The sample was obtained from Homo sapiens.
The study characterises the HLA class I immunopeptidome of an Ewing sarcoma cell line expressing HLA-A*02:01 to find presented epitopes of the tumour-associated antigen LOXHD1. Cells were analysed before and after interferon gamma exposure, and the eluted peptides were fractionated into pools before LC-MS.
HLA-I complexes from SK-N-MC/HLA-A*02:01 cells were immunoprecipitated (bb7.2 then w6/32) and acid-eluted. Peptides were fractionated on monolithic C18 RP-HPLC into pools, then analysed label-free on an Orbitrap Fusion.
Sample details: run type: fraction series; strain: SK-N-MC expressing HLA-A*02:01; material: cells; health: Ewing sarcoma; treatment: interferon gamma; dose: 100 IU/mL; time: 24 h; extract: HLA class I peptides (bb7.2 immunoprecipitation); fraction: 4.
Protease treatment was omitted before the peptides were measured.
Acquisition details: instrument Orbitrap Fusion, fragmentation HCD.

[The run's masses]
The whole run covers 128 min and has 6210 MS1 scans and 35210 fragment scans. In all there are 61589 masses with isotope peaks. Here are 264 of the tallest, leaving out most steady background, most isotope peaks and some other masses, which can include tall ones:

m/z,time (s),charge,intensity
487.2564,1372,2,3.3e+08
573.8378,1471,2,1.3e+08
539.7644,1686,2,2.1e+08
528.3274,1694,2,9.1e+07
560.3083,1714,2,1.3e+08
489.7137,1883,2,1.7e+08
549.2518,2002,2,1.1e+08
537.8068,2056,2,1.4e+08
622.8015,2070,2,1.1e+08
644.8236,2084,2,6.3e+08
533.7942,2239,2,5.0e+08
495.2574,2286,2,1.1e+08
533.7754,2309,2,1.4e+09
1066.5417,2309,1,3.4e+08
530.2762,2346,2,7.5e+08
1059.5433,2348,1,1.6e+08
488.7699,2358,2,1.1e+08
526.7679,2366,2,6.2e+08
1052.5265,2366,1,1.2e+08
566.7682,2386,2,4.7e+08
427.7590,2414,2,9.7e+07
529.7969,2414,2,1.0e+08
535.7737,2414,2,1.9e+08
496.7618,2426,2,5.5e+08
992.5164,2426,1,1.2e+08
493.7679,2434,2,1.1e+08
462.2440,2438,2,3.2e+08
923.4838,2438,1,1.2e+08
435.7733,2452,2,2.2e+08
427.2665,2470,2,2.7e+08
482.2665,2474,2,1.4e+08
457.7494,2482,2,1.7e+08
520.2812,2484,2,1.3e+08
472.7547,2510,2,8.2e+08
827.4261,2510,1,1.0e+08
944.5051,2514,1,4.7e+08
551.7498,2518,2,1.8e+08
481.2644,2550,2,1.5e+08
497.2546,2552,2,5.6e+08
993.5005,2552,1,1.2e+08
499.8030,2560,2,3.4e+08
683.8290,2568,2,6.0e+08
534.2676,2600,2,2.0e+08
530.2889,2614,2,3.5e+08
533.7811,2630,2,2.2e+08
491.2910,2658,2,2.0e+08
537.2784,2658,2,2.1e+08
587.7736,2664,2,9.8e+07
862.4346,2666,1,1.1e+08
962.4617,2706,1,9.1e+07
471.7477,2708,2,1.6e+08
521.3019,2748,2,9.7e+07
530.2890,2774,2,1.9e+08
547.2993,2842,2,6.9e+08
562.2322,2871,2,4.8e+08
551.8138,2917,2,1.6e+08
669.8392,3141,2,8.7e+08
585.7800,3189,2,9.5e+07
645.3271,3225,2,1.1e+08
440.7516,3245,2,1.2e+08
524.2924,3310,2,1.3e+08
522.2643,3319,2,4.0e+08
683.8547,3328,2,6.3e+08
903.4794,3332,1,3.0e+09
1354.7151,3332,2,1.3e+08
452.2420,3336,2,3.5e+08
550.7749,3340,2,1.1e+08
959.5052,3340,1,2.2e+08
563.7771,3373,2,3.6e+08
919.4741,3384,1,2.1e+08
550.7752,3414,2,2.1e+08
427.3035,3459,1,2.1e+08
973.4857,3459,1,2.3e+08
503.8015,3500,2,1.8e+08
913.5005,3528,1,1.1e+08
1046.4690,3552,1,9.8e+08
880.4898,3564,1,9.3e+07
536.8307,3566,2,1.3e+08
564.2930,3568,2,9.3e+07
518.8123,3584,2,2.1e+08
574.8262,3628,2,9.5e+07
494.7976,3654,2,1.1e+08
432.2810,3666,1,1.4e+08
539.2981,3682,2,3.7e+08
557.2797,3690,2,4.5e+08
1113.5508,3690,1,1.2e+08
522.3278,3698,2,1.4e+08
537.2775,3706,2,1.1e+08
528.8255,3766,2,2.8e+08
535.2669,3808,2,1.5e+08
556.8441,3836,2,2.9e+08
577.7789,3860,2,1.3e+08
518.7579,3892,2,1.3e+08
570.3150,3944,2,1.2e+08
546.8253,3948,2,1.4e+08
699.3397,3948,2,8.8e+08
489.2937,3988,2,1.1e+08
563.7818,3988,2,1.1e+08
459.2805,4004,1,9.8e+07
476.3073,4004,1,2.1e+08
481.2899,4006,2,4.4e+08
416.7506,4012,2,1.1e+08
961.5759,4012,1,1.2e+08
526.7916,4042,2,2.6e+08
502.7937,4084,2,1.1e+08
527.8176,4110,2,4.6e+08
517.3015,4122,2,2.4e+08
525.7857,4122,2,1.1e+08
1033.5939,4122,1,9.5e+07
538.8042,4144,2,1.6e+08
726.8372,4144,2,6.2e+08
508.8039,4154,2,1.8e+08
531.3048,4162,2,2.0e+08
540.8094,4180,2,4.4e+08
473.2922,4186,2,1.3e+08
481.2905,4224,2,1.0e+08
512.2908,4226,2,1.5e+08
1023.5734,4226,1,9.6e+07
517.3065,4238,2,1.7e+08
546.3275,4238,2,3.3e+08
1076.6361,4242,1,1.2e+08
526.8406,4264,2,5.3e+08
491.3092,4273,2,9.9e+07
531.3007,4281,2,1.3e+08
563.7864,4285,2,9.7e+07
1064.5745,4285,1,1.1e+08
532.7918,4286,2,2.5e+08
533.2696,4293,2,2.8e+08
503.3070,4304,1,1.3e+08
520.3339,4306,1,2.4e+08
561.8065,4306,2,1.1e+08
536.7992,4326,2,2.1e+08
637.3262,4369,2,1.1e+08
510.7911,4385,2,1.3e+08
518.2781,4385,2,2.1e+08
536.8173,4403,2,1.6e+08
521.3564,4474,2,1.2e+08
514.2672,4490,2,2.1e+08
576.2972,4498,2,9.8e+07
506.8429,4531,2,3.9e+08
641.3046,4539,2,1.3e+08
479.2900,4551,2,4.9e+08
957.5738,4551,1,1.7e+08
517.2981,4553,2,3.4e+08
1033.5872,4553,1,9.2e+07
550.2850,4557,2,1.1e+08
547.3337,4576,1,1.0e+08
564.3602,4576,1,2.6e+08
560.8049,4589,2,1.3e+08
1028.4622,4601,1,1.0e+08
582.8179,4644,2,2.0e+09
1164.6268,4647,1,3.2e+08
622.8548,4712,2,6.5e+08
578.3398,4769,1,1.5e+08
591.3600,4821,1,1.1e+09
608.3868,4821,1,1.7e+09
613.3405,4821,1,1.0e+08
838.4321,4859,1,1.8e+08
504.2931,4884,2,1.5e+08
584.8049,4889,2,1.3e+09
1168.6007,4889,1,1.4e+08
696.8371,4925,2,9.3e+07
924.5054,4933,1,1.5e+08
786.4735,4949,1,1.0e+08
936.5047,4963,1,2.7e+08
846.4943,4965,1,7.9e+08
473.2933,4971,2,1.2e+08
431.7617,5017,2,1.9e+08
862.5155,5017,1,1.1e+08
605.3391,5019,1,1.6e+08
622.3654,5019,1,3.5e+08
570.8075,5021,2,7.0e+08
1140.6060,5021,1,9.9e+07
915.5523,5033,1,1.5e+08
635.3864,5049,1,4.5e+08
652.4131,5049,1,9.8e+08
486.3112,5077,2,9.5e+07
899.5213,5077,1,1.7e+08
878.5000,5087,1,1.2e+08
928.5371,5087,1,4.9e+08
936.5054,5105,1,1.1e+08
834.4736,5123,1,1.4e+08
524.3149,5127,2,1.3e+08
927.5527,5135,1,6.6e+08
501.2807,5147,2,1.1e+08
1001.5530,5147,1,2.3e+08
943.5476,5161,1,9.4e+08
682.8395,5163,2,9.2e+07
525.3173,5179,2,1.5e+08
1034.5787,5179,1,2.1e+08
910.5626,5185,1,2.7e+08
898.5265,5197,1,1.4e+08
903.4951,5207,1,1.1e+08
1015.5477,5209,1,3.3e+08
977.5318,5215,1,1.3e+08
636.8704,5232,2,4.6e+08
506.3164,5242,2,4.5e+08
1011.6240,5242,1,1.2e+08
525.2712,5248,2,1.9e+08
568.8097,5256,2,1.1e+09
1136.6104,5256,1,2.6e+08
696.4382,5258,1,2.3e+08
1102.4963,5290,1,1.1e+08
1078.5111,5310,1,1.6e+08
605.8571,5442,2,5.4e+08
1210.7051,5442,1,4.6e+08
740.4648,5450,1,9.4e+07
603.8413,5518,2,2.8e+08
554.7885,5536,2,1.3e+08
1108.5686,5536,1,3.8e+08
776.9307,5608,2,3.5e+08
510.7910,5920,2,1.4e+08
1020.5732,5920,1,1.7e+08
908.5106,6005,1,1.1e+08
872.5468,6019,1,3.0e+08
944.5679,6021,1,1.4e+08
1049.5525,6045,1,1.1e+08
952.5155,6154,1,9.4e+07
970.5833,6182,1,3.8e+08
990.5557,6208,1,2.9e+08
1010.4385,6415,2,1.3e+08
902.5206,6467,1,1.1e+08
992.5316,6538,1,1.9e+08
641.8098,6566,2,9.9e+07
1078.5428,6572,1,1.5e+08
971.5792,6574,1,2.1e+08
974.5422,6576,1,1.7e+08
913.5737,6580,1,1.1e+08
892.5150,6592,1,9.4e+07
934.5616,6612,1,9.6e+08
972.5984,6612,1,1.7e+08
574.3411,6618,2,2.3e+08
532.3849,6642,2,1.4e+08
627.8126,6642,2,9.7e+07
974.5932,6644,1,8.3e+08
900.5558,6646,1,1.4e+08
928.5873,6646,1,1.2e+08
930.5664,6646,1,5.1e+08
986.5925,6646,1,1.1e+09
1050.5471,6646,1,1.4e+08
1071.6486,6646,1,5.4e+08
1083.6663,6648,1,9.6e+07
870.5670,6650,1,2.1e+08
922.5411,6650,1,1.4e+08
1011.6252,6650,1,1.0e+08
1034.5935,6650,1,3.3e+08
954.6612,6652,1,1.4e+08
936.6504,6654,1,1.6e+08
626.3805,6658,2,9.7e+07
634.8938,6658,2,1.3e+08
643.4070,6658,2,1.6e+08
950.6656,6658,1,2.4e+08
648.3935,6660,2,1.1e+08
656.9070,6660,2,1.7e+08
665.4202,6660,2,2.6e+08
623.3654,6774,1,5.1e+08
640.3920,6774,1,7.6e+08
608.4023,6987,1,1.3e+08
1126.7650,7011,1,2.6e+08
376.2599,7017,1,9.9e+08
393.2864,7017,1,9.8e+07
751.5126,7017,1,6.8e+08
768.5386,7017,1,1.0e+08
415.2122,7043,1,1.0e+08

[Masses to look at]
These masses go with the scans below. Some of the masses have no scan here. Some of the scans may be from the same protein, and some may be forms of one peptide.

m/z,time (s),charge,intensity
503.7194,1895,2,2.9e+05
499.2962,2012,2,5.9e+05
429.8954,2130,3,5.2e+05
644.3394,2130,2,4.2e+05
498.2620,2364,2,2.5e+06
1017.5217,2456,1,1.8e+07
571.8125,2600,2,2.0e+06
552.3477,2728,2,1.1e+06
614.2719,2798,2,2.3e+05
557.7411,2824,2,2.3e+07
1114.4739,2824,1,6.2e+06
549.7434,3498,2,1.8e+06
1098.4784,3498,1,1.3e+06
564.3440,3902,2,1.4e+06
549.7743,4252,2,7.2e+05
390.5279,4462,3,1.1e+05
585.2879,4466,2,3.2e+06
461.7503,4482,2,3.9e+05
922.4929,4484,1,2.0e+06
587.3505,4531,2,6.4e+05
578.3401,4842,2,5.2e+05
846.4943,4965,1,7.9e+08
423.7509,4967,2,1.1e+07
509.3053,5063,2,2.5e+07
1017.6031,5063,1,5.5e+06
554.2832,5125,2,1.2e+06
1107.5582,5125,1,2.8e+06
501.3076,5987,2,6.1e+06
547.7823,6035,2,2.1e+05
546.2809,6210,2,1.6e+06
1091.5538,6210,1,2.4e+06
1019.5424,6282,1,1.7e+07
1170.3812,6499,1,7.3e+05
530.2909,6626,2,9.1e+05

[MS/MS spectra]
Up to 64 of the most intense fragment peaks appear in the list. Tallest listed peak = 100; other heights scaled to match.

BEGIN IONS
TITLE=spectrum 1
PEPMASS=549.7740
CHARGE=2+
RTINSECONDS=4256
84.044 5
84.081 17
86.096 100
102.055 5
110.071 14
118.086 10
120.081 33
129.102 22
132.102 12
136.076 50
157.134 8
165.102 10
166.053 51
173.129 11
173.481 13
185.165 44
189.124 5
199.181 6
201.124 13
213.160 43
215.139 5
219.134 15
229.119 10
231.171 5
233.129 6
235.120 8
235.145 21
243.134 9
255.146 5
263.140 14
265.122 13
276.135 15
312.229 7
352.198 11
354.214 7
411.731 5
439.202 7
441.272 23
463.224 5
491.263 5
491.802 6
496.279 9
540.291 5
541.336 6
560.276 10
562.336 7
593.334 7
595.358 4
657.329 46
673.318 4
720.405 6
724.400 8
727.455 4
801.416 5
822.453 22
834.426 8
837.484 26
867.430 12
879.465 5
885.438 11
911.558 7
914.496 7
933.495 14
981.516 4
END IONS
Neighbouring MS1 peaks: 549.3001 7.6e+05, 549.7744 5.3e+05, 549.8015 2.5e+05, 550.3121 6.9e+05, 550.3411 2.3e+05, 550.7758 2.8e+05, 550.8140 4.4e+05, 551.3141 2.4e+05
Candidate sequences:
* VLLEESYVM[+15.9949] (prob. 90%)
Protein: Cysteine-rich DPF motif domain-containing protein 1 (CDPF1, Q6NVV7)
Fragment assignments: y1 (166.053), y2 (265.122), b2 (213.160), b7 (834.426), b8 (933.495), y2-CH4SO (201.124), a2 (185.165), imm(E-H2O) (84.044), imm(L/I) (86.096), imm(E) (102.055), imm(Y) (136.076)
Likely interfering peptide: YVIELQHVV, charge 2, m/z 550.31; its peaks: y1 (118.086), b2 (263.140), y3 (354.214), y5 (595.358), y6 (724.400), y7 (837.484)

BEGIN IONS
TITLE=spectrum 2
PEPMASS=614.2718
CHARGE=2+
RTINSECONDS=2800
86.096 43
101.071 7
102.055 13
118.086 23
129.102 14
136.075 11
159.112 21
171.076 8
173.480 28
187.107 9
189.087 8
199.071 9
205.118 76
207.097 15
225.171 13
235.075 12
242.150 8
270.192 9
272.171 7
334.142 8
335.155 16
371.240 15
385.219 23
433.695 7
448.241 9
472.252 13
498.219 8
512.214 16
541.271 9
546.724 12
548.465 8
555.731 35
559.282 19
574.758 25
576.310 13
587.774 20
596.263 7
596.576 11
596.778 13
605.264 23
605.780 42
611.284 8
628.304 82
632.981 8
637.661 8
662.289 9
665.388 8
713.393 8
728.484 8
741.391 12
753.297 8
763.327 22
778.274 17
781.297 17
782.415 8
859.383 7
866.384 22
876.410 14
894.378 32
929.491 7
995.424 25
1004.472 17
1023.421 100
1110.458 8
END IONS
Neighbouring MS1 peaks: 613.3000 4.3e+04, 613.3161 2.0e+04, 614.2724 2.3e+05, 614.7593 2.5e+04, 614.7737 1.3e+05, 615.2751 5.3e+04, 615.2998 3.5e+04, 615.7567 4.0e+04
Candidate sequences: none found

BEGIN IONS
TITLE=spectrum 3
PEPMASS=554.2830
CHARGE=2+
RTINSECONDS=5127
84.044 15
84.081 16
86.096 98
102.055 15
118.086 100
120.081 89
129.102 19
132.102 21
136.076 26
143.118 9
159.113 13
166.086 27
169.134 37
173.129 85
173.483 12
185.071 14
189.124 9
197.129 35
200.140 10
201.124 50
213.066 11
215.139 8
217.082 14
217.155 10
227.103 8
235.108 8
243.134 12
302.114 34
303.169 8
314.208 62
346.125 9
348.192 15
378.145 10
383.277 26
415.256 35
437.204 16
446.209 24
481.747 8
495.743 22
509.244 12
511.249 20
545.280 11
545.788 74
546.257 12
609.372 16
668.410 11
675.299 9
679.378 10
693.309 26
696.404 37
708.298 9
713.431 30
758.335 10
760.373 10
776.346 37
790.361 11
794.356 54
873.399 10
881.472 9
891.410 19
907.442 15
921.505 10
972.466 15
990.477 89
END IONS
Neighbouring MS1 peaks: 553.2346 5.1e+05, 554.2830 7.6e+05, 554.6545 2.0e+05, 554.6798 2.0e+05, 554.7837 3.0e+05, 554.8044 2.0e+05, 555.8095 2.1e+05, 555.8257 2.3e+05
Candidate sequences:
* SLFSEETPVV (prob. 99%)
Protein: Renin receptor (ATP6AP2, O75787)
Fragment assignments: y1 (118.086), y2 (217.155), y3 (314.208), y4 (415.256), y7 (760.373), y8 (907.442), b2 (201.124), b3 (348.192), b6 (693.309), b7 (794.356), b8 (891.410), b9 (990.477), b5-H2O (546.257), b6-H2O (675.299), b7-H2O (776.346), b8-H2O (873.399), b9-H2O (972.466), a2 (173.129), p-H2O 2+ (545.280), internal-PV-CO (169.134), internal-PV (197.129), internal-SE (217.082), internal-FS (235.108), internal-SEE (346.125), imm(E-H2O) (84.044), imm(L/I) (86.096), imm(E) (102.055), imm(F) (120.081)

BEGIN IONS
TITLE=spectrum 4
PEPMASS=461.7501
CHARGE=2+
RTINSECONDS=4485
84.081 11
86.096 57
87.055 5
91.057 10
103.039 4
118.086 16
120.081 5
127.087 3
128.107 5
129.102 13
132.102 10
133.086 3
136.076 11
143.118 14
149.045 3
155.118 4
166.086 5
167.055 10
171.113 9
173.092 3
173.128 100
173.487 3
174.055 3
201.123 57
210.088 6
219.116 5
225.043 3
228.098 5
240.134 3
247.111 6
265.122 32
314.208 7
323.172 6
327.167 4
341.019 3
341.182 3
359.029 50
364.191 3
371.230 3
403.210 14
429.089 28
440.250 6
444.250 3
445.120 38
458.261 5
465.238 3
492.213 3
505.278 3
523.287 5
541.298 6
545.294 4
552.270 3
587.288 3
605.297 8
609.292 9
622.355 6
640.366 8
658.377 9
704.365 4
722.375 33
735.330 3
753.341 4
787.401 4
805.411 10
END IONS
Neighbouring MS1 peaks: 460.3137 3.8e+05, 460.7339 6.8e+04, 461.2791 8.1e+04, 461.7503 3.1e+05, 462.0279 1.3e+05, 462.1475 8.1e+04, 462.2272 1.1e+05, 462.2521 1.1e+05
Candidate sequences:
* SILGSTVM[+15.9949]V (prob. 85%)
* SLIGSSLM[+15.9949]V (prob. 10%)
Protein: Magnesium transporter NIPA2 (NIPA2, Q8N8Q9) (or a close relative)
Fragment assignments for the leading candidate: y1 (118.086), y2 (265.122), y3 (364.191), y4 (465.238), y5 (552.270), y6 (609.292), y7 (722.375), b2 (201.123), b3 (314.208), b4 (371.230), b5 (458.261), b7 (658.377), b8 (805.411), y2-H2O (247.111), y6-CH4SO (545.294), y7-H2O (704.365), b5-H2O (440.250), b6-H2O (541.298), b7-H2O (640.366), b8-H2O (787.401), a2 (173.128), internal-LG-CO (143.118), internal-LG (171.113), imm(L/I) (86.096)

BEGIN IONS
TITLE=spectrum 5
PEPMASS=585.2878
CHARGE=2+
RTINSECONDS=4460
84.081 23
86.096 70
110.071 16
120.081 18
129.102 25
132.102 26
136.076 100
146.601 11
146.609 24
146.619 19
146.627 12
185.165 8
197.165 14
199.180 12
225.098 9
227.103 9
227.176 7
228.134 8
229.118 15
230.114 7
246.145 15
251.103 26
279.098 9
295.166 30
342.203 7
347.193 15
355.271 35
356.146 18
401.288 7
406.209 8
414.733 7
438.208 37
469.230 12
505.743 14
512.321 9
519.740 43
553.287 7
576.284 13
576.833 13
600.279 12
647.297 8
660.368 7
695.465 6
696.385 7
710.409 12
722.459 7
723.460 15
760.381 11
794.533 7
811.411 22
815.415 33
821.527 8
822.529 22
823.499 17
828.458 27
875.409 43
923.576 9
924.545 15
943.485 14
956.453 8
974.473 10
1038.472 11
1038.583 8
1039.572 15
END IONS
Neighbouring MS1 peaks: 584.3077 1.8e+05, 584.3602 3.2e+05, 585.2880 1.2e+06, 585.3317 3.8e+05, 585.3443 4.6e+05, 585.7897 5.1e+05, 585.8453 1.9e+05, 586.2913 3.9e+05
Candidate sequences:
* KM[+15.9949]HSFLDYI (prob. 99%)
Protein: Copine-4 (CPNE4, Q96A23)
Fragment assignments: y1 (132.102), y2 (295.166), b5 (647.297), b6 (760.381), b7 (875.409), b7 2+ (438.208), b8 (1038.472), b8 2+ (519.740), b6-CH4SO (696.385), b7-CH4SO (811.411), b8-CH4SO (974.473), p-CH4SO 2+ (553.287), p-H2O 2+ (576.284), imm(K-NH3) (84.081), imm(L/I) (86.096), imm(H) (110.071), imm(F) (120.081), imm(Y) (136.076)
Likely interfering peptide: RLLEPLVTQV, charge 2, m/z 584.36; its peaks: y2 (246.145), y3 (347.193), b4 (512.321), b6 (722.459), b7 (821.527)

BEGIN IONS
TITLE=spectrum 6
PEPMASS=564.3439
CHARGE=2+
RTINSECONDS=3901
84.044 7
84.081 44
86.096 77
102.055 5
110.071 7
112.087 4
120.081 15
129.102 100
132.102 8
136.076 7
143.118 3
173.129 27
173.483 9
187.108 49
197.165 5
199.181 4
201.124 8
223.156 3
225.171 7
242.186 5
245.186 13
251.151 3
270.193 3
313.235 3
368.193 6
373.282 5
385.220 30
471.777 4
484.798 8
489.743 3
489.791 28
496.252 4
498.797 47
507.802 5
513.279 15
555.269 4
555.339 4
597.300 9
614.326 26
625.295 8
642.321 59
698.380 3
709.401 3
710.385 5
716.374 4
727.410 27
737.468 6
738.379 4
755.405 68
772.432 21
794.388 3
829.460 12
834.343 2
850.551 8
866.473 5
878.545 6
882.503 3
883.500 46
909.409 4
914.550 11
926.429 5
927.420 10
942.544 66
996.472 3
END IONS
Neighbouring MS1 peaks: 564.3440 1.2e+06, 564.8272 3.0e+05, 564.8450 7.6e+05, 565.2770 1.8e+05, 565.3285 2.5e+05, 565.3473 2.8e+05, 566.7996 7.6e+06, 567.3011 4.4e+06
Candidate sequences:
* RLDQELKLI (prob. 98%)
Protein: Small ribosomal subunit protein uS4 (RPS9, P46781)
Fragment assignments: y1 (132.102), y2 (245.186), y3 (373.282), b2 (270.193), b3 (385.220), b4 (513.279), b5 (642.321), b6 (755.405), b7 (883.500), b8 2+ (498.797), b3-NH3 (368.193), b4-NH3 (496.252), b5-NH3 (625.295), b6-NH3 (738.379), b7-NH3 (866.473), b8-H2O 2+ (489.791), a5 (614.326), a6 (727.410), p-H2O 2+ (555.339), internal-LK (242.186), imm(E-H2O) (84.044), imm(K-NH3) (84.081), imm(L/I) (86.096), imm(E) (102.055), imm(R-NH3) (112.087)

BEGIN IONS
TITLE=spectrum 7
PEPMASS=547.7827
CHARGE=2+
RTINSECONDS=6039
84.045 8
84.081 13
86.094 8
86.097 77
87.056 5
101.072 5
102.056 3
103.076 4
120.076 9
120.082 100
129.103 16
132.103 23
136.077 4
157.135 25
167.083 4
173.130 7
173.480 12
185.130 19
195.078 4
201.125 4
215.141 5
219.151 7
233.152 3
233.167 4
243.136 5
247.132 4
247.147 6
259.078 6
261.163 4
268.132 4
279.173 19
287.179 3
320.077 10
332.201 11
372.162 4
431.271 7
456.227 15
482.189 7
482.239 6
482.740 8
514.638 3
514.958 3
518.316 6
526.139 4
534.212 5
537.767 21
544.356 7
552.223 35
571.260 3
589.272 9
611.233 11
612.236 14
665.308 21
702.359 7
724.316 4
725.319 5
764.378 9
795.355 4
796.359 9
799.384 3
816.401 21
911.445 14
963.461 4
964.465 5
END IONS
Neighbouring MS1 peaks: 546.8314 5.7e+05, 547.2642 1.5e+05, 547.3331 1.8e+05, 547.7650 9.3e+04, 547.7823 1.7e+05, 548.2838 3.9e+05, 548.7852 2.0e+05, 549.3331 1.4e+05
Candidate sequences:
* QM[+15.9949]LEALNFL (prob. 99%)
Protein: Serine/threonine-protein kinase 10 (STK10, O94804)
Fragment assignments: y1 (132.103), y2 (279.173), b5 (589.272), b6 (702.359), b7 (816.401), y2-H2O (261.163), b2-NH3 (259.078), b3-NH3 (372.162), b5-H2O (571.260), a1 (101.072), imm(E-H2O) (84.045), imm(L/I) (86.097), imm(N) (87.056), imm(E) (102.056), imm(F) (120.082)

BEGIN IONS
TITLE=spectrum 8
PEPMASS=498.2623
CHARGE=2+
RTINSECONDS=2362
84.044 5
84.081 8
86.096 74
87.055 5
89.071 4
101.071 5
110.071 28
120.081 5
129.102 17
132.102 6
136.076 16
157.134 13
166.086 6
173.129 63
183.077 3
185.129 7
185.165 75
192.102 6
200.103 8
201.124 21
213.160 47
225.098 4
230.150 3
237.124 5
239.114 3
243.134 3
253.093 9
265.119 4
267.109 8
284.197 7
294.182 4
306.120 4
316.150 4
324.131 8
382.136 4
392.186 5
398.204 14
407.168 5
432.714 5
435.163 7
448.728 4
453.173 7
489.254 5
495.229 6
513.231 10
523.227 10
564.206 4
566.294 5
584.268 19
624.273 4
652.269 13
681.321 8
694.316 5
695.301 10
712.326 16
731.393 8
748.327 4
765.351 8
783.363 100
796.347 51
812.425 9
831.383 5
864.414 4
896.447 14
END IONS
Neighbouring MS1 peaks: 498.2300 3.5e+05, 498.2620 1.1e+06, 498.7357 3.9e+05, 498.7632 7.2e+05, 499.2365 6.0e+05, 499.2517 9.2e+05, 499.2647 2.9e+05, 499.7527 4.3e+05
Candidate sequences:
* VLAQADHEL (prob. 99%)
Protein: Protein mono-ADP-ribosyltransferase PARP10 (PARP10, Q53GL7)
Fragment assignments: y1 (132.102), y3 (398.204), y4 (513.231), y5 (584.268), y6 (712.326), y7 (783.363), y7 2+ (392.186), y8 (896.447), y8 2+ (448.728), b2 (213.160), b3 (284.197), b8 (864.414), b8 2+ (432.714), y2-H2O (243.134), y6-H2O (694.316), y6-NH3 (695.301), y7-H2O (765.351), a2 (185.165), p-H2O 2+ (489.254), internal-LA-CO (157.134), internal-LA (185.129), internal-AQ (200.103), internal-DH-CO (225.098), internal-HE-CO (239.114), internal-DH (253.093), internal-HE (267.109), internal-ADH (324.131), internal-DHE (382.136), internal-ADHE (453.173), imm(E-H2O) (84.044), imm(L/I) (86.096), imm(Q) (101.071), imm(H) (110.071)
Likely interfering peptide: SLDDGNTKF, charge 2, m/z 498.74; its peaks: y1 (166.086), b2 (201.124), y2 (294.182), b3 (316.150), y5 (566.294), y6 (681.321), y7 (796.347), b8 (831.383)

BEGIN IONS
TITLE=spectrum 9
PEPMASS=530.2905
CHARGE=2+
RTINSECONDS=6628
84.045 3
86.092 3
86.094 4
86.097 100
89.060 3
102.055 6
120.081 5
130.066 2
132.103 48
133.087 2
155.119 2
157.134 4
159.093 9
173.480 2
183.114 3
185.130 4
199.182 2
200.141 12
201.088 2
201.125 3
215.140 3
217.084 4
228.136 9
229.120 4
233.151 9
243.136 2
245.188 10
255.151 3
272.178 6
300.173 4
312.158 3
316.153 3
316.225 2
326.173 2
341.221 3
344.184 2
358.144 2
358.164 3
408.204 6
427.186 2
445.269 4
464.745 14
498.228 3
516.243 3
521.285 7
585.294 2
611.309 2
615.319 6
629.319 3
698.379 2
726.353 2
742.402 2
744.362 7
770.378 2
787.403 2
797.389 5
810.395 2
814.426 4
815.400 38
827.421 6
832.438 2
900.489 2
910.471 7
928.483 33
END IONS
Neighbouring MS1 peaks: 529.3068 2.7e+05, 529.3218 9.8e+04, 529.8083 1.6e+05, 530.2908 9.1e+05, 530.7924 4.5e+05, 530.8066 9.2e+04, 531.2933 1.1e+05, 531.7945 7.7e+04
Candidate sequences:
* WLSEVEALL (prob. 99%)
Protein: Spectrin alpha chain, non-erythrocytic 1 (SPTAN1, Q13813)
Fragment assignments: y1 (132.103), y2 (245.188), y3 (316.225), y4 (445.269), b2 (300.173), b4 (516.243), b5 (615.319), b6 (744.362), b7 (815.400), b8 (928.483), y7-H2O (742.402), b6-H2O (726.353), b7-H2O (797.389), b8-H2O (910.471), a2 (272.178), a7 (787.403), a8 (900.489), p-H2O 2+ (521.285), internal-AL-CO (157.134), internal-LS-H2O (183.114), internal-AL (185.130), internal-EA (201.088), internal-LS (201.125), internal-SE (217.084), internal-EV (229.120), internal-SEV (316.153), internal-EVE (358.164), imm(E-H2O) (84.045), imm(L/I) (86.097), imm(E) (102.055), imm(W) (159.093)

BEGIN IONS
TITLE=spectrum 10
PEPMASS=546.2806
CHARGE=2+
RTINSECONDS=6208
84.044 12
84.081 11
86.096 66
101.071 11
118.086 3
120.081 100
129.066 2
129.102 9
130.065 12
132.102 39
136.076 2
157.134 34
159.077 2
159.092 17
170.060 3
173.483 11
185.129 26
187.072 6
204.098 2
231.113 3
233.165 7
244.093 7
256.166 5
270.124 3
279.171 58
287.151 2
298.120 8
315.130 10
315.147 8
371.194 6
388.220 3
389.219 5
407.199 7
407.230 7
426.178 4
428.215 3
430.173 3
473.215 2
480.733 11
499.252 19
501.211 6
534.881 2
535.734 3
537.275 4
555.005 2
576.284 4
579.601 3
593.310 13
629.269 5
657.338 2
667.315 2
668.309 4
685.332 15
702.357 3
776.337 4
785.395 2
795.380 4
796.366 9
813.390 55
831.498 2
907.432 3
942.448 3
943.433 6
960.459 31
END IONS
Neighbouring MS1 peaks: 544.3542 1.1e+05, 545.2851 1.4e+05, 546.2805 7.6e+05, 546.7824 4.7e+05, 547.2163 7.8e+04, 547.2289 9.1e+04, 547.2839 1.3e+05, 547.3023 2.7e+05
Candidate sequences:
* ALADQWQFL (prob. 99%)
Protein: Spectrin alpha chain, non-erythrocytic 1 (SPTAN1, Q13813)
Fragment assignments: y1 (132.102), y2 (279.171), y3 (407.230), y4 (593.310), y7 (907.432), b2 (185.129), b3 (256.166), b4 (371.194), b5 (499.252), b6 (685.332), b7 (813.390), b8 (960.459), y3-H2O (389.219), y4-NH3 (576.284), b6-H2O (667.315), b6-NH3 (668.309), b7-H2O (795.380), b7-NH3 (796.366), b8-H2O (942.448), b8-NH3 (943.433), a2 (157.134), a6 (657.338), a7 (785.395), p-H2O 2+ (537.275), internal-AD-CO (159.077), internal-AD (187.072), internal-DQ (244.093), internal-QW-CO (287.151), internal-ADQ (315.130), internal-QW (315.147), internal-LADQ (428.215), internal-DQW (430.173), internal-ADQW (501.211), imm(Q-NH3) (84.044), imm(L/I) (86.096), imm(Q) (101.071), imm(F) (120.081), imm(W) (159.092)

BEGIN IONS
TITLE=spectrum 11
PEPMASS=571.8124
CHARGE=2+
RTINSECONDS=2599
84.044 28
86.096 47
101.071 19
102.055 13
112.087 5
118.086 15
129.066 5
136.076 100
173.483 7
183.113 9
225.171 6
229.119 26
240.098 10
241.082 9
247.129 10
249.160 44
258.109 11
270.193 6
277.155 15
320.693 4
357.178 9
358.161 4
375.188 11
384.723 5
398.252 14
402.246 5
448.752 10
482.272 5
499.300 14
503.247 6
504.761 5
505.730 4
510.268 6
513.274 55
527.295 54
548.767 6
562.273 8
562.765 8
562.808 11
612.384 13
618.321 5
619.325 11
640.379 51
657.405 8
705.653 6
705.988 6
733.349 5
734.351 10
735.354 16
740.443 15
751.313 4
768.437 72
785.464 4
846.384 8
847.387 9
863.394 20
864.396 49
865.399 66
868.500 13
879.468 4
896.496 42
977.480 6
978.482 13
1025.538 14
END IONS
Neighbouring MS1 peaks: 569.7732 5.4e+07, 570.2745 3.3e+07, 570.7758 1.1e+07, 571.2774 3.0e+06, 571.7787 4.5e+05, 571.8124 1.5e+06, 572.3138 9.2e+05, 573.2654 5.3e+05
Candidate sequences:
* RIQELQQEV (prob. 99%)
Protein: Centrosomal protein of 135 kDa (CEP135, Q66GS9)
Fragment assignments: y1 (118.086), y2 (247.129), y3 (375.188), y4 (503.247), b2 (270.193), b3 (398.252), b4 (527.295), b5 (640.379), b5 2+ (320.693), b6 (768.437), b6 2+ (384.723), b7 (896.496), b7 2+ (448.752), b8 (1025.538), b8 2+ (513.274), y2-H2O (229.119), y3-H2O (357.178), y3-NH3 (358.161), b4-NH3 (510.268), b7-NH3 (879.468), b8-NH3 2+ (504.761), a4 (499.300), a5 (612.384), a6 (740.443), a7 (868.500), p-H2O 2+ (562.808), internal-QE-H2O (240.098), internal-QE (258.109), imm(E-H2O) (84.044), imm(L/I) (86.096), imm(Q) (101.071), imm(E) (102.055), imm(R-NH3) (112.087)

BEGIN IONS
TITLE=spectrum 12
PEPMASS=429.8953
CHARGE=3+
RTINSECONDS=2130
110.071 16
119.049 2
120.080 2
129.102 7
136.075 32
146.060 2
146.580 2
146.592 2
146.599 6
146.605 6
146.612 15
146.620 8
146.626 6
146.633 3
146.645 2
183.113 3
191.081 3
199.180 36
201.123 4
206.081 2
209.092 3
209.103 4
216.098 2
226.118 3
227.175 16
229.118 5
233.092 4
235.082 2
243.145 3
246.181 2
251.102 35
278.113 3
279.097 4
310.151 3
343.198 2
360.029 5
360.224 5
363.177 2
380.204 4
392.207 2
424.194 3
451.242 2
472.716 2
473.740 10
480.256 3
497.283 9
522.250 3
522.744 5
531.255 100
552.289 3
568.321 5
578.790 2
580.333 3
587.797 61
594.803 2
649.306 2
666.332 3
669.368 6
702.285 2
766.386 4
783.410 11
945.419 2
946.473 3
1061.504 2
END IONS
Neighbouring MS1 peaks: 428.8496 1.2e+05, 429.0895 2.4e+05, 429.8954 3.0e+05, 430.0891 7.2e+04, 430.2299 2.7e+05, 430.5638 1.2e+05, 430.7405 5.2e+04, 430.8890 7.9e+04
Candidate sequences:
* ILDYNTAHNKV (prob. 99%)
Protein: E3 ubiquitin/ISG15 ligase TRIM25 (TRIM25, Q14258)
Fragment assignments: y2 (246.181), y3 (360.224), y4 (497.283), y5 (568.321), y6 (669.368), y7 (783.410), y7 2+ (392.207), y8 (946.473), y8 2+ (473.740), y9 (1061.504), y9 2+ (531.255), y10 2+ (587.797), b2 (227.175), y3-NH3 (343.198), y4-NH3 (480.256), y7-NH3 (766.386), y9-H2O 2+ (522.250), y9-NH3 2+ (522.744), y10-H2O 2+ (578.790), a2 (199.180), internal-LD-CO (201.123), internal-AH (209.103), internal-NT (216.098), internal-LD (229.118), internal-NK (243.145), internal-DY-CO (251.102), internal-YN (278.113), internal-DY (279.097), internal-TAH (310.151), internal-HNK (380.204), internal-NTAH (424.194), internal-AHNK (451.242), imm(H) (110.071), imm(Y) (136.075)

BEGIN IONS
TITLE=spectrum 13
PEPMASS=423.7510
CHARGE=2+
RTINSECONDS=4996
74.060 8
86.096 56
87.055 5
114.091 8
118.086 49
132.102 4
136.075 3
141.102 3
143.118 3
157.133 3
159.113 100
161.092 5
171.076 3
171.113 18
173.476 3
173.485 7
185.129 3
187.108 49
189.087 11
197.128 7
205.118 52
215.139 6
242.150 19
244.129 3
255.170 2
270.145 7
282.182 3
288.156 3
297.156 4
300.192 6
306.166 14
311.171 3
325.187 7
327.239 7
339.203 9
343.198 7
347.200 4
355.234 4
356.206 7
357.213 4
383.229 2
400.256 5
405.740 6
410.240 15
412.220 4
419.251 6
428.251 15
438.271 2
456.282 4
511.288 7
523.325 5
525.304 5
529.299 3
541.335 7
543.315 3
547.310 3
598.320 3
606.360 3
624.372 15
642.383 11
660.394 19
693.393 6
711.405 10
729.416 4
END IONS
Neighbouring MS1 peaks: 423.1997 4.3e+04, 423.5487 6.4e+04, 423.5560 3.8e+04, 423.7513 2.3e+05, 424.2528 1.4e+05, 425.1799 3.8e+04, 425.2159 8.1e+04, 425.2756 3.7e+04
Candidate sequences:
* SVLGAITSV (prob. 99%)
Protein: Eukaryotic peptide chain release factor subunit 1 (ETF1, P62495)
Fragment assignments: y1 (118.086), y2 (205.118), y3 (306.166), y4 (419.251), y6 (547.310), y7 (660.394), b2 (187.108), b3 (300.192), b4 (357.213), b5 (428.251), b6 (541.335), b7 (642.383), b8 (729.416), y3-H2O (288.156), y6-H2O (529.299), b3-H2O (282.182), b4-H2O (339.203), b5-H2O (410.240), b6-H2O (523.325), b7-H2O (624.372), b8-H2O (711.405), a2 (159.113), a5 (400.256), internal-LG-CO (143.118), internal-AI-CO (157.133), internal-TS-CO (161.092), internal-TS-H2O (171.076), internal-LG (171.113), internal-AI (185.129), internal-TS (189.087), internal-IT-H2O (197.128), internal-IT (215.139), internal-LGA (242.150), internal-GAIT (343.198), internal-LGAI (355.234), imm(T) (74.060), imm(L/I) (86.096)

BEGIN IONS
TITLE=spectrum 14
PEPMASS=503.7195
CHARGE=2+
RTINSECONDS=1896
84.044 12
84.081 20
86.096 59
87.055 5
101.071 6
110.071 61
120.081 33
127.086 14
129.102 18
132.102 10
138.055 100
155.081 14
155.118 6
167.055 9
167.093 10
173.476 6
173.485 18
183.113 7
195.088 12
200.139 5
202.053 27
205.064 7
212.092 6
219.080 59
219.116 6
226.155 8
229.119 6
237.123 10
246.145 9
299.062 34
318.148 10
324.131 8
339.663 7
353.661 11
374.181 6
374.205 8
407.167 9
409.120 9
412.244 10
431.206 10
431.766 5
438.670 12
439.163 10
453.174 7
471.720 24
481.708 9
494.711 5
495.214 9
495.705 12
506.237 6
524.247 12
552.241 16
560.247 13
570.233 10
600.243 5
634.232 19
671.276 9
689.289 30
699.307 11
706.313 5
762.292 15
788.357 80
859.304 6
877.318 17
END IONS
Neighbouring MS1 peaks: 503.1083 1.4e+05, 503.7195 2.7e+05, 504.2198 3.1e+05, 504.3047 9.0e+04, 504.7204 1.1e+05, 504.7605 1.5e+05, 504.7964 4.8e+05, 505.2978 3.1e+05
Candidate sequences:
* AM[+15.9949]VEEGHFA (prob. 99%)
Protein: Spectrin alpha chain, non-erythrocytic 1 (SPTAN1, Q13813)
Fragment assignments: y2 (237.123), y3 (374.181), y4 (431.206), y5 (560.247), y6 (689.289), y7 (788.357), b2 (219.080), b3 (318.148), y6-H2O (671.276), b2-CH4SO (155.081), b7-CH4SO (706.313), p-CH4SO 2+ (471.720), p-H2O 2+ (494.711), internal-EGH (324.131), internal-EEGH (453.174), imm(E-H2O) (84.044), imm(H) (110.071), imm(F) (120.081)

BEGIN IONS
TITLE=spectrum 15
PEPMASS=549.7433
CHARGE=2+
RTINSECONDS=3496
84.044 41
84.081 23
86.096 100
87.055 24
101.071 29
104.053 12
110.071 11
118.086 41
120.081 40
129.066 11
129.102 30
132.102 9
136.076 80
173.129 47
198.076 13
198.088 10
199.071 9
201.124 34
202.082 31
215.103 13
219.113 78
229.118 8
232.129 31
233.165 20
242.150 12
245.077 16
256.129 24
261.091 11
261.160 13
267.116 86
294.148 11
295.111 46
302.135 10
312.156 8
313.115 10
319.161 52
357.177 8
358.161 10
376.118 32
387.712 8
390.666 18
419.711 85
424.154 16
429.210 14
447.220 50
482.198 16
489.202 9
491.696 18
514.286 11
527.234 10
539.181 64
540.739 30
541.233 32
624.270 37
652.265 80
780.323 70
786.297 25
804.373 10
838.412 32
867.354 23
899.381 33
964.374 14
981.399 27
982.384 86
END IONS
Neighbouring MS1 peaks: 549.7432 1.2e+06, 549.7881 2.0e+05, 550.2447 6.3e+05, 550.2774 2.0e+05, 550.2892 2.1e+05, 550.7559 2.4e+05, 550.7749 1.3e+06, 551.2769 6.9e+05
Candidate sequences:
* YMEDIQSNV (prob. 99%)
Protein: Centrosomal protein of 135 kDa (CEP135, Q66GS9)
Fragment assignments: y1 (118.086), y2 (232.129), y3 (319.161), y4 (447.220), y7 (804.373), b2 (295.111), b3 (424.154), b4 (539.181), b5 (652.265), b6 (780.323), b7 (867.354), b8 (981.399), y2-NH3 (215.103), y3-NH3 (302.135), y4-H2O (429.210), b8-NH3 (964.374), a2 (267.116), a5 (624.270), p-H2O 2+ (540.739), p-NH3 2+ (541.233), internal-DI-CO (201.124), internal-SN (202.082), internal-DI (229.118), internal-IQ (242.150), internal-ED (245.077), internal-ME (261.091), internal-DIQ (357.177), internal-EDI (358.161), internal-MED (376.118), internal-MEDI (489.202), imm(E-H2O) (84.044), imm(L/I) (86.096), imm(N) (87.055), imm(Q) (101.071), imm(M) (104.053), imm(Y) (136.076)

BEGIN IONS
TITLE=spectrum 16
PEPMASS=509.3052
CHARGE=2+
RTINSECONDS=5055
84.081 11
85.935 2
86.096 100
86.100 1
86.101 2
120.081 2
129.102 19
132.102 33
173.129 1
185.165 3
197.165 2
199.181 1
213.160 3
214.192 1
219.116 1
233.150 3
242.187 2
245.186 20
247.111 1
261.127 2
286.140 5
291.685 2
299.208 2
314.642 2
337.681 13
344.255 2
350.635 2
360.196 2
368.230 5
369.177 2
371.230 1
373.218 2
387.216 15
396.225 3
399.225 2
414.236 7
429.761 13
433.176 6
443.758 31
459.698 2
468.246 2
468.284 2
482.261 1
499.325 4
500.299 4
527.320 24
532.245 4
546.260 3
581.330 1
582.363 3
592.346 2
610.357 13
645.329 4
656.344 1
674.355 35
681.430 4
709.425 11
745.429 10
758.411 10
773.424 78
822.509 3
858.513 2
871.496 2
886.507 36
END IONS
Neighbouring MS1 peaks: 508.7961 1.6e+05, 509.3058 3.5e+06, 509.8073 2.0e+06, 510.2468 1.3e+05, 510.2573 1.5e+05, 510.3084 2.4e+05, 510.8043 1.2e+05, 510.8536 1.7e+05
Candidate sequences:
* KLGDLM[+15.9949]VLL (prob. 99%)
Protein: Probable ATP-dependent RNA helicase DHX37 (DHX37, Q8IY37)
Fragment assignments: y1 (132.102), y2 (245.186), y3 (344.255), b2 (242.187), b3 (299.208), b4 (414.236), b5 (527.320), b6 (674.355), b6 2+ (337.681), b7 (773.424), b7 2+ (387.216), b8 (886.507), b8 2+ (443.758), y7-H2O (758.411), y8-H2O (871.496), b4-H2O (396.225), b6-CH4SO (610.357), b6-H2O (656.344), b7-CH4SO (709.425), b8-CH4SO (822.509), a2 (214.192), a5 (499.325), a7 (745.429), a8 (858.513), p-H2O 2+ (500.299), internal-VL-CO (185.165), internal-VL (213.160), internal-M[+15.9949]V-CO (219.116), internal-M[+15.9949]V (247.111), internal-LM[+15.9949] (261.127), internal-LGD (286.140), internal-LM[+15.9949]V (360.196), internal-LGDL (399.225), internal-GDLM[+15.9949] (433.176), imm(K-NH3) (84.081), imm(L/I) (86.096)

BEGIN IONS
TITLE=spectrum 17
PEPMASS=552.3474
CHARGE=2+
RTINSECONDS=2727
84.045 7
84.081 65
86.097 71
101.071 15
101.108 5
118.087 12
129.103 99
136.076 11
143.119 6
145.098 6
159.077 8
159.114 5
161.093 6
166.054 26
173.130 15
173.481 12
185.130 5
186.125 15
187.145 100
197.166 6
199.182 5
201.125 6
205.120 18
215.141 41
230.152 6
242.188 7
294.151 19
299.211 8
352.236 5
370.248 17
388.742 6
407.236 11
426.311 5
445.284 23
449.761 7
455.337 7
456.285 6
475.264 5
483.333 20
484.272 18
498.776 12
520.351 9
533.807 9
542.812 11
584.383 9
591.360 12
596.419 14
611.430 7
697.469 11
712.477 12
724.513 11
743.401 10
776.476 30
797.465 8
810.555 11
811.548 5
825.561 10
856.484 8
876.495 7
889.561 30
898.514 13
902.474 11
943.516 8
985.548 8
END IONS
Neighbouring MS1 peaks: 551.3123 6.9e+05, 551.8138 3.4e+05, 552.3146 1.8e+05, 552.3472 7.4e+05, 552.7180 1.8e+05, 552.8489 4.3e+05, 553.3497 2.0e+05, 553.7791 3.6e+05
Candidate sequences:
* TLIGKAIIKM[+15.9949] (prob. 99%)
Protein: Vacuole membrane protein 1 (VMP1, Q96GC9)
Fragment assignments: y1 (166.054), y2 (294.151), y3 (407.236), y5 (591.360), y7 (776.476), y7 2+ (388.742), y8 (889.561), y8 2+ (445.284), b2 (215.141), b6 (584.383), b7 (697.469), b8 (810.555), y2-CH4SO (230.152), y7-CH4SO (712.477), y8-CH4SO (825.561), a2 (187.145), p-CH4SO 2+ (520.351), internal-IGK (299.211), internal-IGKA (370.248), internal-KAII (426.311), imm(K-NH3) (84.081), imm(L/I) (86.097), imm(K) (101.108)

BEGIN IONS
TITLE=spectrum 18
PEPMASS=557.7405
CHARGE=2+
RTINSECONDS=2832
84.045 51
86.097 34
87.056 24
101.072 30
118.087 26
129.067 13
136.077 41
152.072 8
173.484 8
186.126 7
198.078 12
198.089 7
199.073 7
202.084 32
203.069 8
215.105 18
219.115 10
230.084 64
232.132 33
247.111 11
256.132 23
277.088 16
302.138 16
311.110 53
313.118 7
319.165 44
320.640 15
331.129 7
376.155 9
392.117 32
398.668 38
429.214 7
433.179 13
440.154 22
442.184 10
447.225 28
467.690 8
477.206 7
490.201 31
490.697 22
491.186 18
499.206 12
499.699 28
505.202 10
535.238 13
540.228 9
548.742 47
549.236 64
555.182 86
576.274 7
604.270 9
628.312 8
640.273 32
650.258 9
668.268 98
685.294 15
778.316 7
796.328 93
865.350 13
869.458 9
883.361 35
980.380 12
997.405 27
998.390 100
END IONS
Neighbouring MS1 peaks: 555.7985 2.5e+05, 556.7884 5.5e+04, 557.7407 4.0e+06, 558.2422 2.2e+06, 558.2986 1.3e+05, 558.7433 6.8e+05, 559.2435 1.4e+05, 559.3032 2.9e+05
Compared with scan 15, the neutral mass is about 15.99 Da heavier. Shared peaks include scan 15's y1, y2, y3 and y4. Moved by the same mass: that scan's b2 to 311.110, b3 to 440.154, b4 to 555.182, b5 to 668.268, b6 to 796.328.
Candidate sequences:
* YM[+15.9949]EDIQSNV (prob. 99%)
Protein: Centrosomal protein of 135 kDa (CEP135, Q66GS9)
Fragment assignments: y1 (118.087), y2 (232.132), y3 (319.165), y4 (447.225), b2 (311.110), b3 (440.154), b4 (555.182), b5 (668.268), b6 (796.328), b7 (883.361), b8 (997.405), y2-NH3 (215.105), y3-NH3 (302.138), y4-H2O (429.214), b2-CH4SO (247.111), b3-CH4SO (376.155), b4-CH4SO (491.186), b5-CH4SO (604.270), b5-H2O (650.258), b6-H2O (778.316), b7-H2O (865.350), b8-NH3 (980.380), a5 (640.273), p-H2O 2+ (548.742), p-NH3 2+ (549.236), internal-SN (202.084), internal-M[+15.9949]E (277.088), internal-M[+15.9949]ED (392.117), internal-M[+15.9949]EDI (505.202), imm(E-H2O) (84.045), imm(L/I) (86.097), imm(N) (87.056), imm(Q) (101.072), imm(Y) (136.077)

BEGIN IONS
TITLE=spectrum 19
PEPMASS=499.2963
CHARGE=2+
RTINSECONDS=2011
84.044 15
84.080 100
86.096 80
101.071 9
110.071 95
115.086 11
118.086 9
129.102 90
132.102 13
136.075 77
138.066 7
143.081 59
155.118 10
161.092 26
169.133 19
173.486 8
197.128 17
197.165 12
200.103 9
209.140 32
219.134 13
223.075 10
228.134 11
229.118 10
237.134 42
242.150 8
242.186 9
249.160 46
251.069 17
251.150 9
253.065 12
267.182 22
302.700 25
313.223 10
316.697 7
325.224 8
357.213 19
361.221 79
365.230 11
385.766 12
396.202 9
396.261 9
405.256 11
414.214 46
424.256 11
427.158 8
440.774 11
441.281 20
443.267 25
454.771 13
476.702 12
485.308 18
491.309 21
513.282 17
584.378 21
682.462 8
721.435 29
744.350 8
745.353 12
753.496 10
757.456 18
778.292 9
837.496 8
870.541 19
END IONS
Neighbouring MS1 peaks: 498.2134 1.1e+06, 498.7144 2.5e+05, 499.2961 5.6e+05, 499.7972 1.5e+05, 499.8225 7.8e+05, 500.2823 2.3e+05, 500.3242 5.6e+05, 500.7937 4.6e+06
Candidate sequences:
* YIHVKPVAA (prob. 99%)
Protein: Replication factor C subunit 1 (RFC1, P35251)
Fragment assignments: y2 (161.092), y4 (357.213), y5 (485.308), y6 (584.378), y7 (721.435), y7 2+ (361.221), b3 (414.214), b4 (513.282), b7 (837.496), b8 2+ (454.771), y2-H2O (143.081), y3-H2O (242.150), b3-H2O (396.202), a2 (249.160), internal-PV-CO (169.133), internal-PV (197.128), internal-HV-CO (209.140), internal-HV (237.134), internal-IH (251.150), internal-VKP (325.224), internal-HVK (365.230), internal-KPVA (396.261), imm(K-NH3) (84.080), imm(L/I) (86.096), imm(H) (110.071), imm(Y) (136.075)
Likely interfering peptide: KLAKLQAQV, charge 2, m/z 499.82; its peaks: y1 (118.086), b2 (242.186), b3 (313.223), b6 (682.462), b7 (753.496), y7 (757.456), y8 (870.541)

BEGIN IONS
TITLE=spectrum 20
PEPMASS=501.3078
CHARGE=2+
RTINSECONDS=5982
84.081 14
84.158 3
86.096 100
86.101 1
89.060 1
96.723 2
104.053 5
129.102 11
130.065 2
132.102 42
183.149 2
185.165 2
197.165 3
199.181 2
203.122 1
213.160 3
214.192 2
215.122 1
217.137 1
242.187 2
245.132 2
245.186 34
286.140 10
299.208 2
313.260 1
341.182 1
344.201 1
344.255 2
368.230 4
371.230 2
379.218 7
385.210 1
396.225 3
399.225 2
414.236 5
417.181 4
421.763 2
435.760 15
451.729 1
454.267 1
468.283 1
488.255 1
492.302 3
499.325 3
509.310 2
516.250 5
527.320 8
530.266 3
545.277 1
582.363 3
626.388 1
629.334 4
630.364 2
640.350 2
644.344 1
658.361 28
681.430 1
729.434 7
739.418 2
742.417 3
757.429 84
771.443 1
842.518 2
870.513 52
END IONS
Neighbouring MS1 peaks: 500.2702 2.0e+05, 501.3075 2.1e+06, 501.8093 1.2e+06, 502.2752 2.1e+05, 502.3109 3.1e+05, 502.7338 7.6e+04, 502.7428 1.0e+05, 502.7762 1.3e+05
Relative to scan 16, this peptide measures about 15.99 Da lighter. Shared peaks include that scan's b2, b3, b4, b5, y1, y2 and y3. Shifted by that mass, divided by the ion's charge: that scan's b6 to 658.361, b7 to 757.429, b7 2+ to 379.218, b8 to 870.513, b8 2+ to 435.760.
Candidate sequences:
* KLGDLMVLL (prob. 99%)
Protein: Probable ATP-dependent RNA helicase DHX37 (DHX37, Q8IY37)
Fragment assignments: y1 (132.102), y2 (245.186), y3 (344.255), b2 (242.187), b3 (299.208), b4 (414.236), b5 (527.320), b6 (658.361), b7 (757.429), b7 2+ (379.218), b8 (870.513), b8 2+ (435.760), y7-H2O (742.417), b4-H2O (396.225), b5-H2O (509.310), b6-H2O (640.350), b7-H2O (739.418), a2 (214.192), a5 (499.325), a6 (630.364), a7 (729.434), a8 (842.518), p-H2O 2+ (492.302), internal-VL-CO (185.165), internal-VL (213.160), internal-LM-CO (217.137), internal-LM (245.132), internal-LGD (286.140), internal-LMV (344.201), internal-LGDL (399.225), internal-GDLM (417.181), imm(K-NH3) (84.081), imm(L/I) (86.096), imm(M) (104.053)

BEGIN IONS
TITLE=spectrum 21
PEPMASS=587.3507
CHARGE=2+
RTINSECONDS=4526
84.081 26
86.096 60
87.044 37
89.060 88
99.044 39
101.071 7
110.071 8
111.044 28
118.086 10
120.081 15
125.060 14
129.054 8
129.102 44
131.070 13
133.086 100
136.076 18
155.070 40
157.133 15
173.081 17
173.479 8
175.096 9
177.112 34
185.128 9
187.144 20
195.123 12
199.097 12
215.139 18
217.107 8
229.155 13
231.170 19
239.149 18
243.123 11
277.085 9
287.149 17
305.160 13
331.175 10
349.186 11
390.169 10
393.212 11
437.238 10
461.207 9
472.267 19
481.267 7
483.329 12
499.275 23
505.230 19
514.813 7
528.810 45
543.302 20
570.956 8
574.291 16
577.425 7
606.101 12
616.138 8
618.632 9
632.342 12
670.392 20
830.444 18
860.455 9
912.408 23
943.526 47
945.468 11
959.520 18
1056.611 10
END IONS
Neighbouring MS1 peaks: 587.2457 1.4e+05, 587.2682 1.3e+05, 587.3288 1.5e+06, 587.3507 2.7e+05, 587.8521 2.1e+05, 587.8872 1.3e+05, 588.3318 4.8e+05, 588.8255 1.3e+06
Candidate sequences:
* ALM[+15.9949]EIKQLLV (prob. 99%)
Protein: Cytochrome P450 7B1 (CYP7B1, O75881)
Fragment assignments: y1 (118.086), y2 (231.170), b2 (185.128), b4 (461.207), b5 (574.291), b7 (830.444), b8 (943.526), b8 2+ (472.267), b9 (1056.611), b9 2+ (528.810), a2 (157.133), internal-LM[+15.9949]E (390.169), internal-IKQL (483.329), imm(K-NH3) (84.081), imm(L/I) (86.096), imm(Q) (101.071)

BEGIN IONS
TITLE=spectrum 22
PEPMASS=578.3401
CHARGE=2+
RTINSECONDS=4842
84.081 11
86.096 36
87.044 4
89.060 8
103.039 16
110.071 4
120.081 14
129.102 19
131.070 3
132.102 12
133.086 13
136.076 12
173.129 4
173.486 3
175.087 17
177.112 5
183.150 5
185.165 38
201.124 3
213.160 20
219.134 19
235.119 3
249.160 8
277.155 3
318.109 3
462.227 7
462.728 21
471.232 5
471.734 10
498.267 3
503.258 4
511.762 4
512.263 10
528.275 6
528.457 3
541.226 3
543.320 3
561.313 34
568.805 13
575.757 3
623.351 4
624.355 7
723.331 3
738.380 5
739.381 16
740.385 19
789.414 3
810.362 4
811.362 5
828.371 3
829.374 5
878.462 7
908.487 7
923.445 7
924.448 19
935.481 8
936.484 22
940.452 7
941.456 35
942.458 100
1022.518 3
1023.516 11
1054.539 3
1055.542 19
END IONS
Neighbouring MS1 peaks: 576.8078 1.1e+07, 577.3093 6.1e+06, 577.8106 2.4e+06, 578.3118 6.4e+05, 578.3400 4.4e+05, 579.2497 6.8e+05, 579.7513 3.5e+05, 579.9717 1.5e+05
Candidate sequences: unidentified

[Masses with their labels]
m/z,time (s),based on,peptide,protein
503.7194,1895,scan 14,AM[+15.9949]VEEGHFA,SPTAN1
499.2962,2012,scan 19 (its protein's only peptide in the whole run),YIHVKPVAA,RFC1 (rests on one peptide)
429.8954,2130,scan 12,ILDYNTAHNKV,TRIM25
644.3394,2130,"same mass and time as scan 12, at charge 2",ILDYNTAHNKV,TRIM25
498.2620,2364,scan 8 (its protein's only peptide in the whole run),VLAQADHEL,PARP10 (rests on one peptide)
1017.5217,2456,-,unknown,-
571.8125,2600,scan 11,RIQELQQEV,CEP135
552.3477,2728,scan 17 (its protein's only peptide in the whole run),TLIGKAIIKM[+15.9949],VMP1 (rests on one peptide)
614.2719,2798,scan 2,unknown,-
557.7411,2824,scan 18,YM[+15.9949]EDIQSNV,CEP135
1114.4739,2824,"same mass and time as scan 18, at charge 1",YM[+15.9949]EDIQSNV,CEP135
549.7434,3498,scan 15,YMEDIQSNV,CEP135
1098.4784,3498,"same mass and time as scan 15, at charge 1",YMEDIQSNV,CEP135
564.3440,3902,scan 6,RLDQELKLI,RPS9
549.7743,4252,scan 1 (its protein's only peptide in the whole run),VLLEESYVM[+15.9949],CDPF1 (rests on one peptide)
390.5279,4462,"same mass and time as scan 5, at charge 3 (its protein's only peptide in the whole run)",KM[+15.9949]HSFLDYI,CPNE4 (rests on one peptide)
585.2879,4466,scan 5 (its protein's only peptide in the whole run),KM[+15.9949]HSFLDYI,CPNE4 (rests on one peptide)
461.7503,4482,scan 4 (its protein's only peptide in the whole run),SILGSTVM[+15.9949]V,NIPA2 (or a close relative) (rests on one peptide)
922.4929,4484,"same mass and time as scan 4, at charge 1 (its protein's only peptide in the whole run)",SILGSTVM[+15.9949]V,NIPA2 (or a close relative) (rests on one peptide)
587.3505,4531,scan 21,ALM[+15.9949]EIKQLLV,CYP7B1
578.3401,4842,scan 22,unknown,-
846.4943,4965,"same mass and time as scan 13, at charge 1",SVLGAITSV,ETF1
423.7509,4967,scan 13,SVLGAITSV,ETF1
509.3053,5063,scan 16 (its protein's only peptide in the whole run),KLGDLM[+15.9949]VLL,DHX37 (rests on one peptide)
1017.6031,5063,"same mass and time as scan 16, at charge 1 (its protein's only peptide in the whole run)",KLGDLM[+15.9949]VLL,DHX37 (rests on one peptide)
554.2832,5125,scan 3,SLFSEETPVV,ATP6AP2
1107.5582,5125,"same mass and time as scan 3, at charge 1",SLFSEETPVV,ATP6AP2
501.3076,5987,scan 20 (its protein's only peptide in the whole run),KLGDLMVLL,DHX37 (rests on one peptide)
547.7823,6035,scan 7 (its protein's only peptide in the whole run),QM[+15.9949]LEALNFL,STK10 (rests on one peptide)
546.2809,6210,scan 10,ALADQWQFL,SPTAN1
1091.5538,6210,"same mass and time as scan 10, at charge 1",ALADQWQFL,SPTAN1
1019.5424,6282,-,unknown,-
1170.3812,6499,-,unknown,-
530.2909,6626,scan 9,WLSEVEALL,SPTAN1

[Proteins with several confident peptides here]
- Scans 9, 10 and 14: 3 peptides of Spectrin alpha chain, non-erythrocytic 1 (SPTAN1, Q13813). These scans cover residues 849-857, 1635-1643 and 1673-1681 of its 2472 residues.
- Scans 11, 15 and 18: 2 peptides of Centrosomal protein of 135 kDa (CEP135, Q66GS9). These scans cover residues 205-213 and 518-526 of its 1140 residues.